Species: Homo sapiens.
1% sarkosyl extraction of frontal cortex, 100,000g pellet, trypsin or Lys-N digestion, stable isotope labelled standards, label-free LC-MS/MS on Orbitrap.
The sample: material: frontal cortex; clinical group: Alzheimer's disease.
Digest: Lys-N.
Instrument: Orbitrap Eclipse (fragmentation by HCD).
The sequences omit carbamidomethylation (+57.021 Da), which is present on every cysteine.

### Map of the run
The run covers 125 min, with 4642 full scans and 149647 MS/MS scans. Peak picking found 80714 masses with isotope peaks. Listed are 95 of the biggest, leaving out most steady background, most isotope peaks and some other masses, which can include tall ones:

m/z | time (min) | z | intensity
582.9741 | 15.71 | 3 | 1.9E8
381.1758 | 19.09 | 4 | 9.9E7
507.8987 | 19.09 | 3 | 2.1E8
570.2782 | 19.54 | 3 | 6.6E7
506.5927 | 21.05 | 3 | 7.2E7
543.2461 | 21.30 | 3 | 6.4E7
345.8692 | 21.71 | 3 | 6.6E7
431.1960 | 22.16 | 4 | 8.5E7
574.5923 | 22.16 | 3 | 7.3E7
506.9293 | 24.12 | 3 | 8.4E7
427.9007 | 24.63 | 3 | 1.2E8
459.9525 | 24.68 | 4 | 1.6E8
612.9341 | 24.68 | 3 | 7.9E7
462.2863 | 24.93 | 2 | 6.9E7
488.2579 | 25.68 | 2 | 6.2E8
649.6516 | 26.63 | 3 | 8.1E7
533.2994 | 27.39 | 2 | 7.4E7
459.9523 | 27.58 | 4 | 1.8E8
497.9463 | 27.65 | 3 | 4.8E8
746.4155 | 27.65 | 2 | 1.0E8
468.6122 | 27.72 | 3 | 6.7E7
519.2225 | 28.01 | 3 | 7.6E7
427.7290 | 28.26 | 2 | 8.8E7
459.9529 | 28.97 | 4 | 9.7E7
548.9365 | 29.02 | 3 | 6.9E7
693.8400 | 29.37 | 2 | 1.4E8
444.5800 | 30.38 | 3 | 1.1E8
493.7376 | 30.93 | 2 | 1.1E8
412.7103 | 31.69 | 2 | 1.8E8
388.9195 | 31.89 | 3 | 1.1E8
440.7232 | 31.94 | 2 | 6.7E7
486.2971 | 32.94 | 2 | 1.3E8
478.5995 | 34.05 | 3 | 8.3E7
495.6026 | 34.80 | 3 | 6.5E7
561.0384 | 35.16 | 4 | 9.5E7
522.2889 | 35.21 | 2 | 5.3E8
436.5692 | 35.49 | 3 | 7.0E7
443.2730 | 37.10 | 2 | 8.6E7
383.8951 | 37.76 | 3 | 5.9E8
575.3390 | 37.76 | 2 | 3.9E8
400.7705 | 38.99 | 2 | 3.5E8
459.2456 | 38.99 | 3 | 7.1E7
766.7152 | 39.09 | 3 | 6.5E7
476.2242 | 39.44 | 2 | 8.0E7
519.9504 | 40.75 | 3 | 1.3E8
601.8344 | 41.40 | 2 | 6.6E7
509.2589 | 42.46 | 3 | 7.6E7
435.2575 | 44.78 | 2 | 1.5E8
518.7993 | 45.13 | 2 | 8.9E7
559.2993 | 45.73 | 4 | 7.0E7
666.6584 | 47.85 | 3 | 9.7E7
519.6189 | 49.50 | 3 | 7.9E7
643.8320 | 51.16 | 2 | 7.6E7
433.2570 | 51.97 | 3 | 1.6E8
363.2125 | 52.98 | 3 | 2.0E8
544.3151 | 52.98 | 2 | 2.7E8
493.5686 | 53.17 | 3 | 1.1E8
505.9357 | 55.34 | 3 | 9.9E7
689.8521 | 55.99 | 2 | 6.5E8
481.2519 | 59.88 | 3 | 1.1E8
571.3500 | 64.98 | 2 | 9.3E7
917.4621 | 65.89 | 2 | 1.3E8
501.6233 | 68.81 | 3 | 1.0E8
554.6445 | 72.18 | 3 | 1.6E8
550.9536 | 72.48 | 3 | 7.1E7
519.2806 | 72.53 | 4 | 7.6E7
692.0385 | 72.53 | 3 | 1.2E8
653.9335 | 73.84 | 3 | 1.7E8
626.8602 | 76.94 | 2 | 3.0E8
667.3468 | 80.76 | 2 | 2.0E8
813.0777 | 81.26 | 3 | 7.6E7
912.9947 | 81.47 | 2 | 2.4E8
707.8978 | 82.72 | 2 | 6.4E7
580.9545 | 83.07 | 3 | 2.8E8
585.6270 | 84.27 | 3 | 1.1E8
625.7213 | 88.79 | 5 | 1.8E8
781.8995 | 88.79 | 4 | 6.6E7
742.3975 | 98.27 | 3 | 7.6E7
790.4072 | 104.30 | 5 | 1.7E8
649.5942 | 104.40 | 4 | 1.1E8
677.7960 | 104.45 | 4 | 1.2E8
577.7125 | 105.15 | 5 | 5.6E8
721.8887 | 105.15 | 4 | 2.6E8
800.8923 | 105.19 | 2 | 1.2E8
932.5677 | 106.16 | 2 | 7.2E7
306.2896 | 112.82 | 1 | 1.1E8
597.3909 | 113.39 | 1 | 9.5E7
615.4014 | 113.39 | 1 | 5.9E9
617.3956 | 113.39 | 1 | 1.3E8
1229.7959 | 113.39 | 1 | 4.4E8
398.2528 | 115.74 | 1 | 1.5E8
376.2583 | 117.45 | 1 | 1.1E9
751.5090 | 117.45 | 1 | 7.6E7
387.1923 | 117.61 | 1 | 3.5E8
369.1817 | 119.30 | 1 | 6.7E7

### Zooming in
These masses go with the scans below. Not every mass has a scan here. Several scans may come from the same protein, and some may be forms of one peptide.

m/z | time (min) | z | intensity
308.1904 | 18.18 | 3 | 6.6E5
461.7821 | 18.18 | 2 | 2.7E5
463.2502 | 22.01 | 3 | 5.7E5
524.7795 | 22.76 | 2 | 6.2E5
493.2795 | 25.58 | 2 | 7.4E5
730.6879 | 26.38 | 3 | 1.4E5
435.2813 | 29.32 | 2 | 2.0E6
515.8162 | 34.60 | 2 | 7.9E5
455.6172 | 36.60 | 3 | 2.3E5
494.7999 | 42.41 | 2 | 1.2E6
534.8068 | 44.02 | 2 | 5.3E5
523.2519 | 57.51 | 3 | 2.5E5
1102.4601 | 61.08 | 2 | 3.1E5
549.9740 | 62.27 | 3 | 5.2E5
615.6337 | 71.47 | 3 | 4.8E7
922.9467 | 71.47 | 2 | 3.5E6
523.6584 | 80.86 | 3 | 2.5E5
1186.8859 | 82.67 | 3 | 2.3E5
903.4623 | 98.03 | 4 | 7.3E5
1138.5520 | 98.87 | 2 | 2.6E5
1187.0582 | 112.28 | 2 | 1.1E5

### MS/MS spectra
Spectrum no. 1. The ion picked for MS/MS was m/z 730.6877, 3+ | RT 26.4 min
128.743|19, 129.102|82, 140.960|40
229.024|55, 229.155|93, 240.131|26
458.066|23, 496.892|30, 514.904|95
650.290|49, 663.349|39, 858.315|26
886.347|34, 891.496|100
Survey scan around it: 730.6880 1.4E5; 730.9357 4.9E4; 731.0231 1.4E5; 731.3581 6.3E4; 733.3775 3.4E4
Candidate: KEEDCHSPTSKPPKPDQPL (60%)
Protein: Eukaryotic translation initiation factor 4B (EIF4B, P23588), if the peptide is right
Assigned peaks: 229.155: y2, 240.131: b2-H2O, 650.290: b11 2+, 663.349: int(PPKPDQ), 886.347: b7, 891.496: y8

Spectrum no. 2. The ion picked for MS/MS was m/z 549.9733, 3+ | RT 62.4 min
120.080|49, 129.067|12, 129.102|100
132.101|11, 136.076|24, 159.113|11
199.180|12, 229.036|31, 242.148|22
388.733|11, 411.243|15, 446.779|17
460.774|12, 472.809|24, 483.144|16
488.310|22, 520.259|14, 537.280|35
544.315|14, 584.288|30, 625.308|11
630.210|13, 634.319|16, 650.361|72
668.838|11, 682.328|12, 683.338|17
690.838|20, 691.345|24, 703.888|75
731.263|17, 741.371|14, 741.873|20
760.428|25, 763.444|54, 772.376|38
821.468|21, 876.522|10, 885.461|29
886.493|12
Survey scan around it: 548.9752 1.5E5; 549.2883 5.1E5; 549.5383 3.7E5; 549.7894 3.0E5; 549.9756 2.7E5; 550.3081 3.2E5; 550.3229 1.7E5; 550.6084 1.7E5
Candidate: KQEEVSAIIIQRAY (90%)
Protein: Sodium channel protein type 2 subunit alpha (SCN2A, Q99250)
Assigned peaks: 120.080: b2-H2O 2+, 136.076: imm(Y), 520.259: y4-NH3, 537.280: y4, 650.361: y5, 683.338: b6-H2O, 763.444: y6, 772.376: b7, 876.522: y7, 885.461: b8

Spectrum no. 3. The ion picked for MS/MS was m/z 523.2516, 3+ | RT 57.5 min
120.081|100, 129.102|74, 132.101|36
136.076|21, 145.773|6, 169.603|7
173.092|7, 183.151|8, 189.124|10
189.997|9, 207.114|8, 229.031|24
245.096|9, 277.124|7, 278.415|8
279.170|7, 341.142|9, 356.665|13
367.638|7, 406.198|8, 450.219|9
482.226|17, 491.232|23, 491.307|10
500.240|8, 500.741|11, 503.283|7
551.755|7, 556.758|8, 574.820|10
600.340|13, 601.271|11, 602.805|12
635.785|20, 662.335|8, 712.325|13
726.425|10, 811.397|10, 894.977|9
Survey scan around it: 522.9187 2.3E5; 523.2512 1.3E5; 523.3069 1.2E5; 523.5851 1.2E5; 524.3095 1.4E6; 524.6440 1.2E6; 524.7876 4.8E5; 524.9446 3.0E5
Candidate: KGACASHVSTMASFL with an M+1 precursor (90%)
Protein: Drebrin-like protein (DBNL, Q9UJU6)
Assigned peaks: 120.081: b3-H2O 2+, 132.101: y1, 279.170: y2, 356.665: b7 2+, 406.198: b8 2+, 491.232: b10-H2O 2+, 500.240: b10 2+, 500.741: b10 2+ 13C, 556.758: b11-H2O 2+, 601.271: b12 2+, 635.785: b13-H2O 2+, 712.325: b7, 811.397: b8

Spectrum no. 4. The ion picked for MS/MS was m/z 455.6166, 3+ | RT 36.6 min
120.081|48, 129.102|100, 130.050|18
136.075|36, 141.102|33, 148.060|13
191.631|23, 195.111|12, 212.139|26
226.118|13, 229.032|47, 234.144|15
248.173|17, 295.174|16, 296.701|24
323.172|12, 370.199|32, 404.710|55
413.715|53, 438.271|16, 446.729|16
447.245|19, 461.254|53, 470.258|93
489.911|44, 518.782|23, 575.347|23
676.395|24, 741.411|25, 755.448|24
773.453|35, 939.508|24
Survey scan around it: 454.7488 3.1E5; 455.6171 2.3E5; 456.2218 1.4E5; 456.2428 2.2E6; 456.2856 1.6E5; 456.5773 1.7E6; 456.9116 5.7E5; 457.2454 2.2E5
Candidate: KRLPPPTISLRS (90%)
Protein: SH3 and multiple ankyrin repeat domains protein 1 (SHANK1, Q9Y566)
Assigned peaks: 248.173: b4 2+, 296.701: b5 2+, 575.347: y5, 676.395: y6, 755.448: y7-H2O, 773.453: y7

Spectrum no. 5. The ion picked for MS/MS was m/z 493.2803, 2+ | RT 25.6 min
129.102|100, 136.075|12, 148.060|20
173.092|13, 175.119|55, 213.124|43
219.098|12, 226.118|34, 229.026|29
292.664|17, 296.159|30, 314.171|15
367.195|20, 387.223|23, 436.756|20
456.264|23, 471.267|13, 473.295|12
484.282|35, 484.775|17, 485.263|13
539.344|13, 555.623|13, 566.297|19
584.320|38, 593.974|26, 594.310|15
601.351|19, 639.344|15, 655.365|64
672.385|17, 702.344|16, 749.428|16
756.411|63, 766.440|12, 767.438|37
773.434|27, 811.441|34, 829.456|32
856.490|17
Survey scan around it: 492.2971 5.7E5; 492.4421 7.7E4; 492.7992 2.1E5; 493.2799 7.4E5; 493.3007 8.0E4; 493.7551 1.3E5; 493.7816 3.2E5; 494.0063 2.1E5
Candidate: [Acetyl]-AVTAQAARR (99%)
Protein: Phosphomannomutase 1 (PMM1, Q92871)
Assigned peaks: 173.092: int(TA), 175.119: y1, 213.124: b2, 292.664: y5-NH3 2+, 296.159: b3-H2O, 314.171: b3, 367.195: b4-H2O, 387.223: y7 2+, 436.756: y8 2+, 456.264: y4-NH3, 473.295: y4, 484.282: p-H2O 2+, 484.775: p-NH3 2+, 566.297: b6-H2O, 584.320: y5-NH3, 601.351: y5, 655.365: y6-NH3, 672.385: y6, 756.411: y7-NH3, 773.434: y7, 811.441: b8

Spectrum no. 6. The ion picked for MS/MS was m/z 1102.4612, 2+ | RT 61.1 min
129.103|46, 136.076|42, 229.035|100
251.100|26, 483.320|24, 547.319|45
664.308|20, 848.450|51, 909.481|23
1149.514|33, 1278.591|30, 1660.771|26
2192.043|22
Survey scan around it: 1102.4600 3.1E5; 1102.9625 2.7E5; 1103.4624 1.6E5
Candidate: KYAALSVDGEDENEGEDYAE (60%)
Protein: Eukaryotic translation initiation factor 4B (EIF4B, P23588), if the peptide is right
Assigned peaks: 136.076: imm(Y), 547.319: b5, 848.450: b8, 1278.591: b12

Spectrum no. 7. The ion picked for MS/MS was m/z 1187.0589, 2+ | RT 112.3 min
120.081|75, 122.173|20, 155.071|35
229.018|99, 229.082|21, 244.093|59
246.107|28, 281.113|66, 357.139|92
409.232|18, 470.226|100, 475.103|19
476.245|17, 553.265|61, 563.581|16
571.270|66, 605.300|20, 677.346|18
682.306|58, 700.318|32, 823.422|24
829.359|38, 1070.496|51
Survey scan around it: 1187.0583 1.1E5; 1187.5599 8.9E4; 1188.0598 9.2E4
Candidate: [Acetyl]-ADQLTEEQIAEFKEAFSLFD (90%)
Protein: Calmodulin-1 (CALM1, P0DP23)
Assigned peaks: 120.081: imm(F), 229.082: b2, 244.093: int(DQ), 281.113: y2, 357.139: b3, 470.226: b4, 553.265: b5-H2O, 571.270: b5, 682.306: b6-H2O, 700.318: b6, 829.359: b7, 1070.496: b9

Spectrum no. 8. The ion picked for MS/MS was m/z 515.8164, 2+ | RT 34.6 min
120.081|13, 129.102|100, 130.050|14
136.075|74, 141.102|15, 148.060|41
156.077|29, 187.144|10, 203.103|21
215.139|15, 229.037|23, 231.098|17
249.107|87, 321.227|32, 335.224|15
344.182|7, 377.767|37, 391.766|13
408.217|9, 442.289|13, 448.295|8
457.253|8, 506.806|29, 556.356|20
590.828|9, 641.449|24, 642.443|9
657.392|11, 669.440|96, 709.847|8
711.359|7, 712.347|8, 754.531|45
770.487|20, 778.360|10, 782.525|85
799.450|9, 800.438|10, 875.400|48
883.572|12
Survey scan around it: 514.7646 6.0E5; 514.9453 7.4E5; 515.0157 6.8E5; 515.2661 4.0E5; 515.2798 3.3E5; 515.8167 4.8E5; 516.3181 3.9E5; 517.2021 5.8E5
Candidate: KRTVALLTE (99%)
Protein: Mitochondrial inner membrane m-AAA protease component AFG3L2 (AFG3L2, Q9Y4W6)
Assigned peaks: 130.050: y1-H2O, 148.060: y1, 187.144: int(LT-CO), 215.139: int(LT), 231.098: y2-H2O, 249.107: y2, 335.224: b6 2+, 344.182: y3-H2O, 391.766: b7 2+, 442.289: b8 2+, 506.806: p-H2O 2+, 556.356: b5, 641.449: a6, 669.440: b6, 754.531: a7, 782.525: b7, 883.572: b8

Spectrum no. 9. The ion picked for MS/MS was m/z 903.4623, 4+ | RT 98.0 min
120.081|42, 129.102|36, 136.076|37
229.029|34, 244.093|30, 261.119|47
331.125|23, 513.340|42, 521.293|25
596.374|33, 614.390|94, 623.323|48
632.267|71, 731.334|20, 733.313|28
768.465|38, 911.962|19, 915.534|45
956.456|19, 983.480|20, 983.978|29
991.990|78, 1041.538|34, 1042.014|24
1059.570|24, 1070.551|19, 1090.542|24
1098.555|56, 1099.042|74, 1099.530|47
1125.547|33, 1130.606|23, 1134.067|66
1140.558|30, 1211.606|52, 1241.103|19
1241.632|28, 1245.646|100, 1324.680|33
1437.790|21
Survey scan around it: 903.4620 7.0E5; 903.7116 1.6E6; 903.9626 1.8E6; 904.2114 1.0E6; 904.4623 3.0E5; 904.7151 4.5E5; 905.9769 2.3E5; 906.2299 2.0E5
Candidate: KLASLTPGFSGADVANVCNEAALIAARHLSDSINQ (99%)
Protein: Mitochondrial inner membrane m-AAA protease component AFG3L2 (AFG3L2, Q9Y4W6)
Assigned peaks: 120.081: imm(F), 244.093: y2-NH3, 261.119: y2, 331.125: int(SGAD), 513.340: b5, 521.293: b11-H2O 2+, 596.374: b6-H2O, 614.390: b6, 623.323: b13 2+, 768.465: b8, 911.962: y17 2+, 915.534: b9, 983.480: y18-NH3 2+, 983.978: y18-NH3 2+ 13C, 991.990: y18 2+, 1041.538: y19 2+, 1059.570: b11, 1098.555: y20 2+, 1125.547: y21-NH3 2+, 1130.606: b12, 1134.067: y21 2+, 1140.558: y10, 1211.606: y11, 1241.103: y23 2+, 1245.646: b13, 1324.680: y12, 1437.790: y13

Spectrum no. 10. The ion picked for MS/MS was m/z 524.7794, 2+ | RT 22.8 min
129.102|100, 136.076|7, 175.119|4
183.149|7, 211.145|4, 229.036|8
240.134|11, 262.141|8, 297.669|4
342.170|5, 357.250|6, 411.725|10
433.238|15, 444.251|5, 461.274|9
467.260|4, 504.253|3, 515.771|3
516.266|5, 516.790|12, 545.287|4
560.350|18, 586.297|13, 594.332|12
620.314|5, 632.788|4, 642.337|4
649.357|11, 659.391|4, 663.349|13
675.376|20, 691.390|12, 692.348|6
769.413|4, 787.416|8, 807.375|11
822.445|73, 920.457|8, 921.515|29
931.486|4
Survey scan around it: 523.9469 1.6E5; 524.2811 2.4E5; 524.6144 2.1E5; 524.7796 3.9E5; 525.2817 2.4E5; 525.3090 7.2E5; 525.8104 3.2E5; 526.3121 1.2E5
Candidate: KLDSTLEKD (90%)
Protein: Mitochondrial inner membrane m-AAA protease component AFG3L2 (AFG3L2, Q9Y4W6)
Assigned peaks: 262.141: y2, 444.251: b4, 515.771: p-H2O 2+, 516.266: p-NH3 2+, 545.287: b5, 692.348: y6, 769.413: b7-H2O, 787.416: b7, 807.375: y7, 920.457: y8
Another precursor seems to contribute: KVFDVTKGR (2+), giving 175.119: y1, 560.350: y5, 675.376: y6, 822.445: y7, 921.515: y8

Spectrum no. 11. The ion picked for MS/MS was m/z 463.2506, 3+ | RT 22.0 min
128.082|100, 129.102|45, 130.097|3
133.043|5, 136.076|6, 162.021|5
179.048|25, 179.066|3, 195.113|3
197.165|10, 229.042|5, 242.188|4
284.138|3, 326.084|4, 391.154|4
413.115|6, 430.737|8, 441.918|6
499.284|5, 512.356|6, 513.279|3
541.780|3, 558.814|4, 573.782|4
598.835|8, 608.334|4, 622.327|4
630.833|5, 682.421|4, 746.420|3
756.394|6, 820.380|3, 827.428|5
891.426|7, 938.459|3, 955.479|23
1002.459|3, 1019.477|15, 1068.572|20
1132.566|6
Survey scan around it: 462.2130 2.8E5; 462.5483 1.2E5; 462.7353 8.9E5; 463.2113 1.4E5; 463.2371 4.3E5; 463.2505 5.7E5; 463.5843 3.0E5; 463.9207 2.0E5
Candidate: unidentified

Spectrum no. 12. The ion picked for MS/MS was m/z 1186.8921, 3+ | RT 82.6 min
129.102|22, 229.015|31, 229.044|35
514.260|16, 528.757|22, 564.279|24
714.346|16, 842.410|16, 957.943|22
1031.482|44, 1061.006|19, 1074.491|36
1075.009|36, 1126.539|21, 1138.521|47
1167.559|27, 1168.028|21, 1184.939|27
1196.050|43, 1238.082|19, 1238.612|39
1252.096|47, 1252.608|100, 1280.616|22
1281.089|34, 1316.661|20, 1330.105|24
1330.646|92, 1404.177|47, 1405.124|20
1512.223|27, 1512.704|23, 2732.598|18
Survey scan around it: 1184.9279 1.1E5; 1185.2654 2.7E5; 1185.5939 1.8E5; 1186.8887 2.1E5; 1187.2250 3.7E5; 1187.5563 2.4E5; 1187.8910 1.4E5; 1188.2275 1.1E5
Candidate: KQQEEAQAAAAAASAESRDFSGAGGIGVFSESSSVAS (60%)
Protein: Sodium channel protein type 2 subunit alpha (SCN2A, Q99250), if the peptide is right
Assigned peaks: 514.260: b4, 714.346: b6, 842.410: b7, 1074.491: b21 2+, 1126.539: b11, 1138.521: b23 2+, 1252.096: b26 2+, 1252.608: b26 2+ 13C, 1280.616: b27 2+

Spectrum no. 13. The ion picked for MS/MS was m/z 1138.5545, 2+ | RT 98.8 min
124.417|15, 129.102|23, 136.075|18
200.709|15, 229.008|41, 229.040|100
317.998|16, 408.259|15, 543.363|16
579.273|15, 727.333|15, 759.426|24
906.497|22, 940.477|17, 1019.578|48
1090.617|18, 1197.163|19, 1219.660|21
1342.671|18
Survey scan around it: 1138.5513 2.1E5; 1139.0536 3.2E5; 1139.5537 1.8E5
Candidate: KTISLTDFLAEDGGTGGGSTYVS (90%)
Protein: Eukaryotic translation initiation factor 4B (EIF4B, P23588)
Assigned peaks: 136.075: imm(Y), 727.333: y8, 759.426: b7, 906.497: b8, 1019.578: b9, 1090.617: b10, 1219.660: b11

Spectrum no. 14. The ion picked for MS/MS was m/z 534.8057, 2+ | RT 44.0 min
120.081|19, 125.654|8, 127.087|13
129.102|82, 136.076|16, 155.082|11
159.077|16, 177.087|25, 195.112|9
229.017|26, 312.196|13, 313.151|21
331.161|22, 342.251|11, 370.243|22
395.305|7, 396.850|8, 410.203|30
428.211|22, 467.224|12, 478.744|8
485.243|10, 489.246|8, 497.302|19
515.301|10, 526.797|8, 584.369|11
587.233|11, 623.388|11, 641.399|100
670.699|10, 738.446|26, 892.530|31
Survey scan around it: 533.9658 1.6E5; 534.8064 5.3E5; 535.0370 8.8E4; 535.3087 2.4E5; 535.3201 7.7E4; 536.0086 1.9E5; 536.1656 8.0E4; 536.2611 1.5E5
Candidate: KGAILTGPPGTG (90%)
Protein: Mitochondrial inner membrane m-AAA protease component AFG3L2 (AFG3L2, Q9Y4W6)
Assigned peaks: 127.087: int(GP-CO), 155.082: int(GP), 159.077: y2-H2O, 177.087: y2, 195.112: int(PP), 312.196: b7-H2O 2+, 313.151: y4-H2O, 331.161: y4, 342.251: a4, 370.243: b4, 410.203: y5-H2O, 428.211: y5, 467.224: y6-H2O, 485.243: y6, 584.369: b6, 623.388: b7-H2O, 641.399: b7, 738.446: b8, 892.530: b10

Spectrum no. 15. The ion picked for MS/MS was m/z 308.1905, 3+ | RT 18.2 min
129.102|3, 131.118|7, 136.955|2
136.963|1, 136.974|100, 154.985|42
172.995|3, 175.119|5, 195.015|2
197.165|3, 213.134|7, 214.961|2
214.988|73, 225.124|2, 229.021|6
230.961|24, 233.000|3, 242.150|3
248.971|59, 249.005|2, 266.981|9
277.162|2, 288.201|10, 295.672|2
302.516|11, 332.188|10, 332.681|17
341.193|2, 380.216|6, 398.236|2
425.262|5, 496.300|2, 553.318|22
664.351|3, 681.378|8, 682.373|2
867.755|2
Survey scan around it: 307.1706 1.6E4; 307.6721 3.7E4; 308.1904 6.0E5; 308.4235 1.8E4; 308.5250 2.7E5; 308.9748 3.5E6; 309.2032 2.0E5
Candidate: KLQGAHLR (99%)
Protein: Sodium-dependent proline transporter (SLC6A7, Q99884)
Assigned peaks: 175.119: y1, 213.134: y3 2+, 277.162: y5 2+, 288.201: y2, 302.516: p-NH3 3+, 332.681: y6-NH3 2+, 341.193: y6 2+, 425.262: y3, 496.300: y4, 553.318: y5, 664.351: y6-NH3, 681.378: y6

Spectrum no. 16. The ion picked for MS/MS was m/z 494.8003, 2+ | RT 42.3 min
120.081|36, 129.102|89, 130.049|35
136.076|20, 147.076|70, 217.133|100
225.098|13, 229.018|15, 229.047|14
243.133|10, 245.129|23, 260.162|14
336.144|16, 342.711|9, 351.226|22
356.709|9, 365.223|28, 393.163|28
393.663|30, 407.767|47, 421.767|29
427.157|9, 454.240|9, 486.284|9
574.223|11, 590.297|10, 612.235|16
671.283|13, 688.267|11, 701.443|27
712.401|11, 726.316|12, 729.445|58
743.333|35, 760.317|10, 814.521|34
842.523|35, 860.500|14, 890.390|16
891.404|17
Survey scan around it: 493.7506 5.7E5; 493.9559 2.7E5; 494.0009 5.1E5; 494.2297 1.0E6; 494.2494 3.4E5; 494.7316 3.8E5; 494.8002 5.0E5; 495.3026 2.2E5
Candidate: KLRSPFLQ (55%)
Protein: Drebrin-like protein (DBNL, Q9UJU6), if the peptide is right
Assigned peaks: 120.081: imm(F), 130.049: y1-NH3, 147.076: y1, 243.133: y2-NH3, 260.162: y2, 356.709: b6-NH3 2+, 365.223: b6 2+, 421.767: b7 2+, 486.284: p-NH3 2+, 701.443: a6, 729.445: b6, 842.523: b7, 860.500: y7

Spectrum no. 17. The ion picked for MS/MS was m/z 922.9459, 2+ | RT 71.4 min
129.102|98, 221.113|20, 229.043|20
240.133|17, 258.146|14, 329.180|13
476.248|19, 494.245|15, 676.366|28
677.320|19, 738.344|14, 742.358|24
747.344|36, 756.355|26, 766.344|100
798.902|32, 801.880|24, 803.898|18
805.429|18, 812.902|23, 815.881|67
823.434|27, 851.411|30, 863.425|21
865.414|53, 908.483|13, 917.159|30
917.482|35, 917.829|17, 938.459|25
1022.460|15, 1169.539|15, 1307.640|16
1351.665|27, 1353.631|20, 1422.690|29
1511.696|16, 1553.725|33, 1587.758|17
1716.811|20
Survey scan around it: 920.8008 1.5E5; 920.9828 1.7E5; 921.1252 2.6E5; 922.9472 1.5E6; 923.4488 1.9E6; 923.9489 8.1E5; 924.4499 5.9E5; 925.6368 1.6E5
Candidate: KEAFSLFDKDGDGTITT (99%)
Protein: Calmodulin-1 (CALM1, P0DP23)
Assigned peaks: 221.113: y2, 240.133: b2-H2O, 258.146: b2, 329.180: b3, 476.248: b4, 676.366: b6, 677.320: b12 2+, 747.344: b14-H2O 2+, 756.355: b14 2+, 803.898: b15-H2O 2+, 805.429: b7-H2O, 812.902: b15 2+, 823.434: b7, 863.425: b16 2+, 938.459: b8, 1022.460: y10, 1169.539: y11, 1351.665: y13-H2O, 1353.631: b12, 1511.696: b14, 1587.758: y15, 1716.811: y16

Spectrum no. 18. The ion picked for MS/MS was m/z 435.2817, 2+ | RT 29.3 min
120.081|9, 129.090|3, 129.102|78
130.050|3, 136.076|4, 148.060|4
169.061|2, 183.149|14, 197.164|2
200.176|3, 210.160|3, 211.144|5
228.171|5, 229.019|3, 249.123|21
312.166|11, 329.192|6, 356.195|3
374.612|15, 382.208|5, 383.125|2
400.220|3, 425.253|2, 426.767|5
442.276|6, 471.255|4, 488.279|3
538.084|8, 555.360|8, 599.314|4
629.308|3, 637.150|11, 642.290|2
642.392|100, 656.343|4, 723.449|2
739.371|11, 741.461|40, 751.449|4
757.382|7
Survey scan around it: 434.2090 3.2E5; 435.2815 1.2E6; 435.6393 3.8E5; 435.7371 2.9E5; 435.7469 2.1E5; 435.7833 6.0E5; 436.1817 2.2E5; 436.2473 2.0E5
Candidate: KVSIIPRG (99%)
Protein: Mitochondrial inner membrane m-AAA protease component AFG3L2 (AFG3L2, Q9Y4W6)
Assigned peaks: 200.176: a2, 210.160: b2-H2O, 211.144: b2-NH3, 228.171: b2, 312.166: y3-NH3, 329.192: y3, 425.253: y4-NH3, 426.767: p-NH3 2+, 442.276: y4, 555.360: y5, 642.392: y6, 723.449: y7-H2O, 741.461: y7

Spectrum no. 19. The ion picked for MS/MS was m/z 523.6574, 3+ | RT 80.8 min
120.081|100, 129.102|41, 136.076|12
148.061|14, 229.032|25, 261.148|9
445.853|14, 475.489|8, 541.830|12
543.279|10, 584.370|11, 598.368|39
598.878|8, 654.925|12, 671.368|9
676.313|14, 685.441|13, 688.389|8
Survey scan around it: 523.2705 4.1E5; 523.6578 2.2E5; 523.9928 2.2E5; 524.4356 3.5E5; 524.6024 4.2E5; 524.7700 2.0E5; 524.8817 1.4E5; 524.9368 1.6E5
Candidate: KKADVEKVALLLLE (90%)
Protein: Mitochondrial inner membrane m-AAA protease component AFG3L2 (AFG3L2, Q9Y4W6)
Assigned peaks: 129.102: b2 2+, 148.061: y1, 261.148: y2, 541.830: b10 2+, 598.368: b11 2+, 654.925: b12 2+, 671.368: b6

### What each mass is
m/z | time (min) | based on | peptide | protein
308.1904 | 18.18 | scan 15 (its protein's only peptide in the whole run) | KLQGAHLR | SLC6A7 (rests on one peptide)
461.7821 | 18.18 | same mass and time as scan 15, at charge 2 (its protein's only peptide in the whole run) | KLQGAHLR | SLC6A7 (rests on one peptide)
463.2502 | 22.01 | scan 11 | unknown | -
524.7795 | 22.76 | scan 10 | KLDSTLEKD | AFG3L2
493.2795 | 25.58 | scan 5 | [Acetyl]-AVTAQAARR | PMM1
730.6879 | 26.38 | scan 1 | KEEDCHSPTSKPPKPDQPL (uncertain) | EIF4B, if the peptide is right
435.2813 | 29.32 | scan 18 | KVSIIPRG | AFG3L2
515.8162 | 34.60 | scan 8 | KRTVALLTE | AFG3L2
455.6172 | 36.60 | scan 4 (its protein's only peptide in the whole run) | KRLPPPTISLRS | SHANK1 (rests on one peptide)
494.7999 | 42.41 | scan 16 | KLRSPFLQ (uncertain) | DBNL, if the peptide is right
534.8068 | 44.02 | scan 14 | KGAILTGPPGTG | AFG3L2
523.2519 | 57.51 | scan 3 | KGACASHVSTMASFL with an M+1 precursor | DBNL
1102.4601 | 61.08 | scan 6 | KYAALSVDGEDENEGEDYAE (uncertain) | EIF4B, if the peptide is right
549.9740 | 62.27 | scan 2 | KQEEVSAIIIQRAY | SCN2A
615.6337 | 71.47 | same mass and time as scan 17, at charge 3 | KEAFSLFDKDGDGTITT | CALM1
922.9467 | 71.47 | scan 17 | KEAFSLFDKDGDGTITT | CALM1
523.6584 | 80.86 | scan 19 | KKADVEKVALLLLE | AFG3L2
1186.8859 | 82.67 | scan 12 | KQQEEAQAAAAAASAESRDFSGAGGIGVFSESSSVAS (uncertain) | SCN2A, if the peptide is right
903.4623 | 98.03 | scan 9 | KLASLTPGFSGADVANVCNEAALIAARHLSDSINQ | AFG3L2
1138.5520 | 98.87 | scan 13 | KTISLTDFLAEDGGTGGGSTYVS | EIF4B
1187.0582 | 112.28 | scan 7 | [Acetyl]-ADQLTEEQIAEFKEAFSLFD | CALM1

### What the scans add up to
- Scans 7 and 17: 2 peptides of Calmodulin-1 (CALM1, P0DP23). These scans cover residues 2-30 of its 149 residues.
- Scans 8, 9, 10, 14, 18 and 19: 6 peptides of Mitochondrial inner membrane m-AAA protease component AFG3L2 (AFG3L2, Q9Y4W6). These scans cover residues 342-353, 495-503, 508-542, 593-600 and 710-732 of its 797 residues.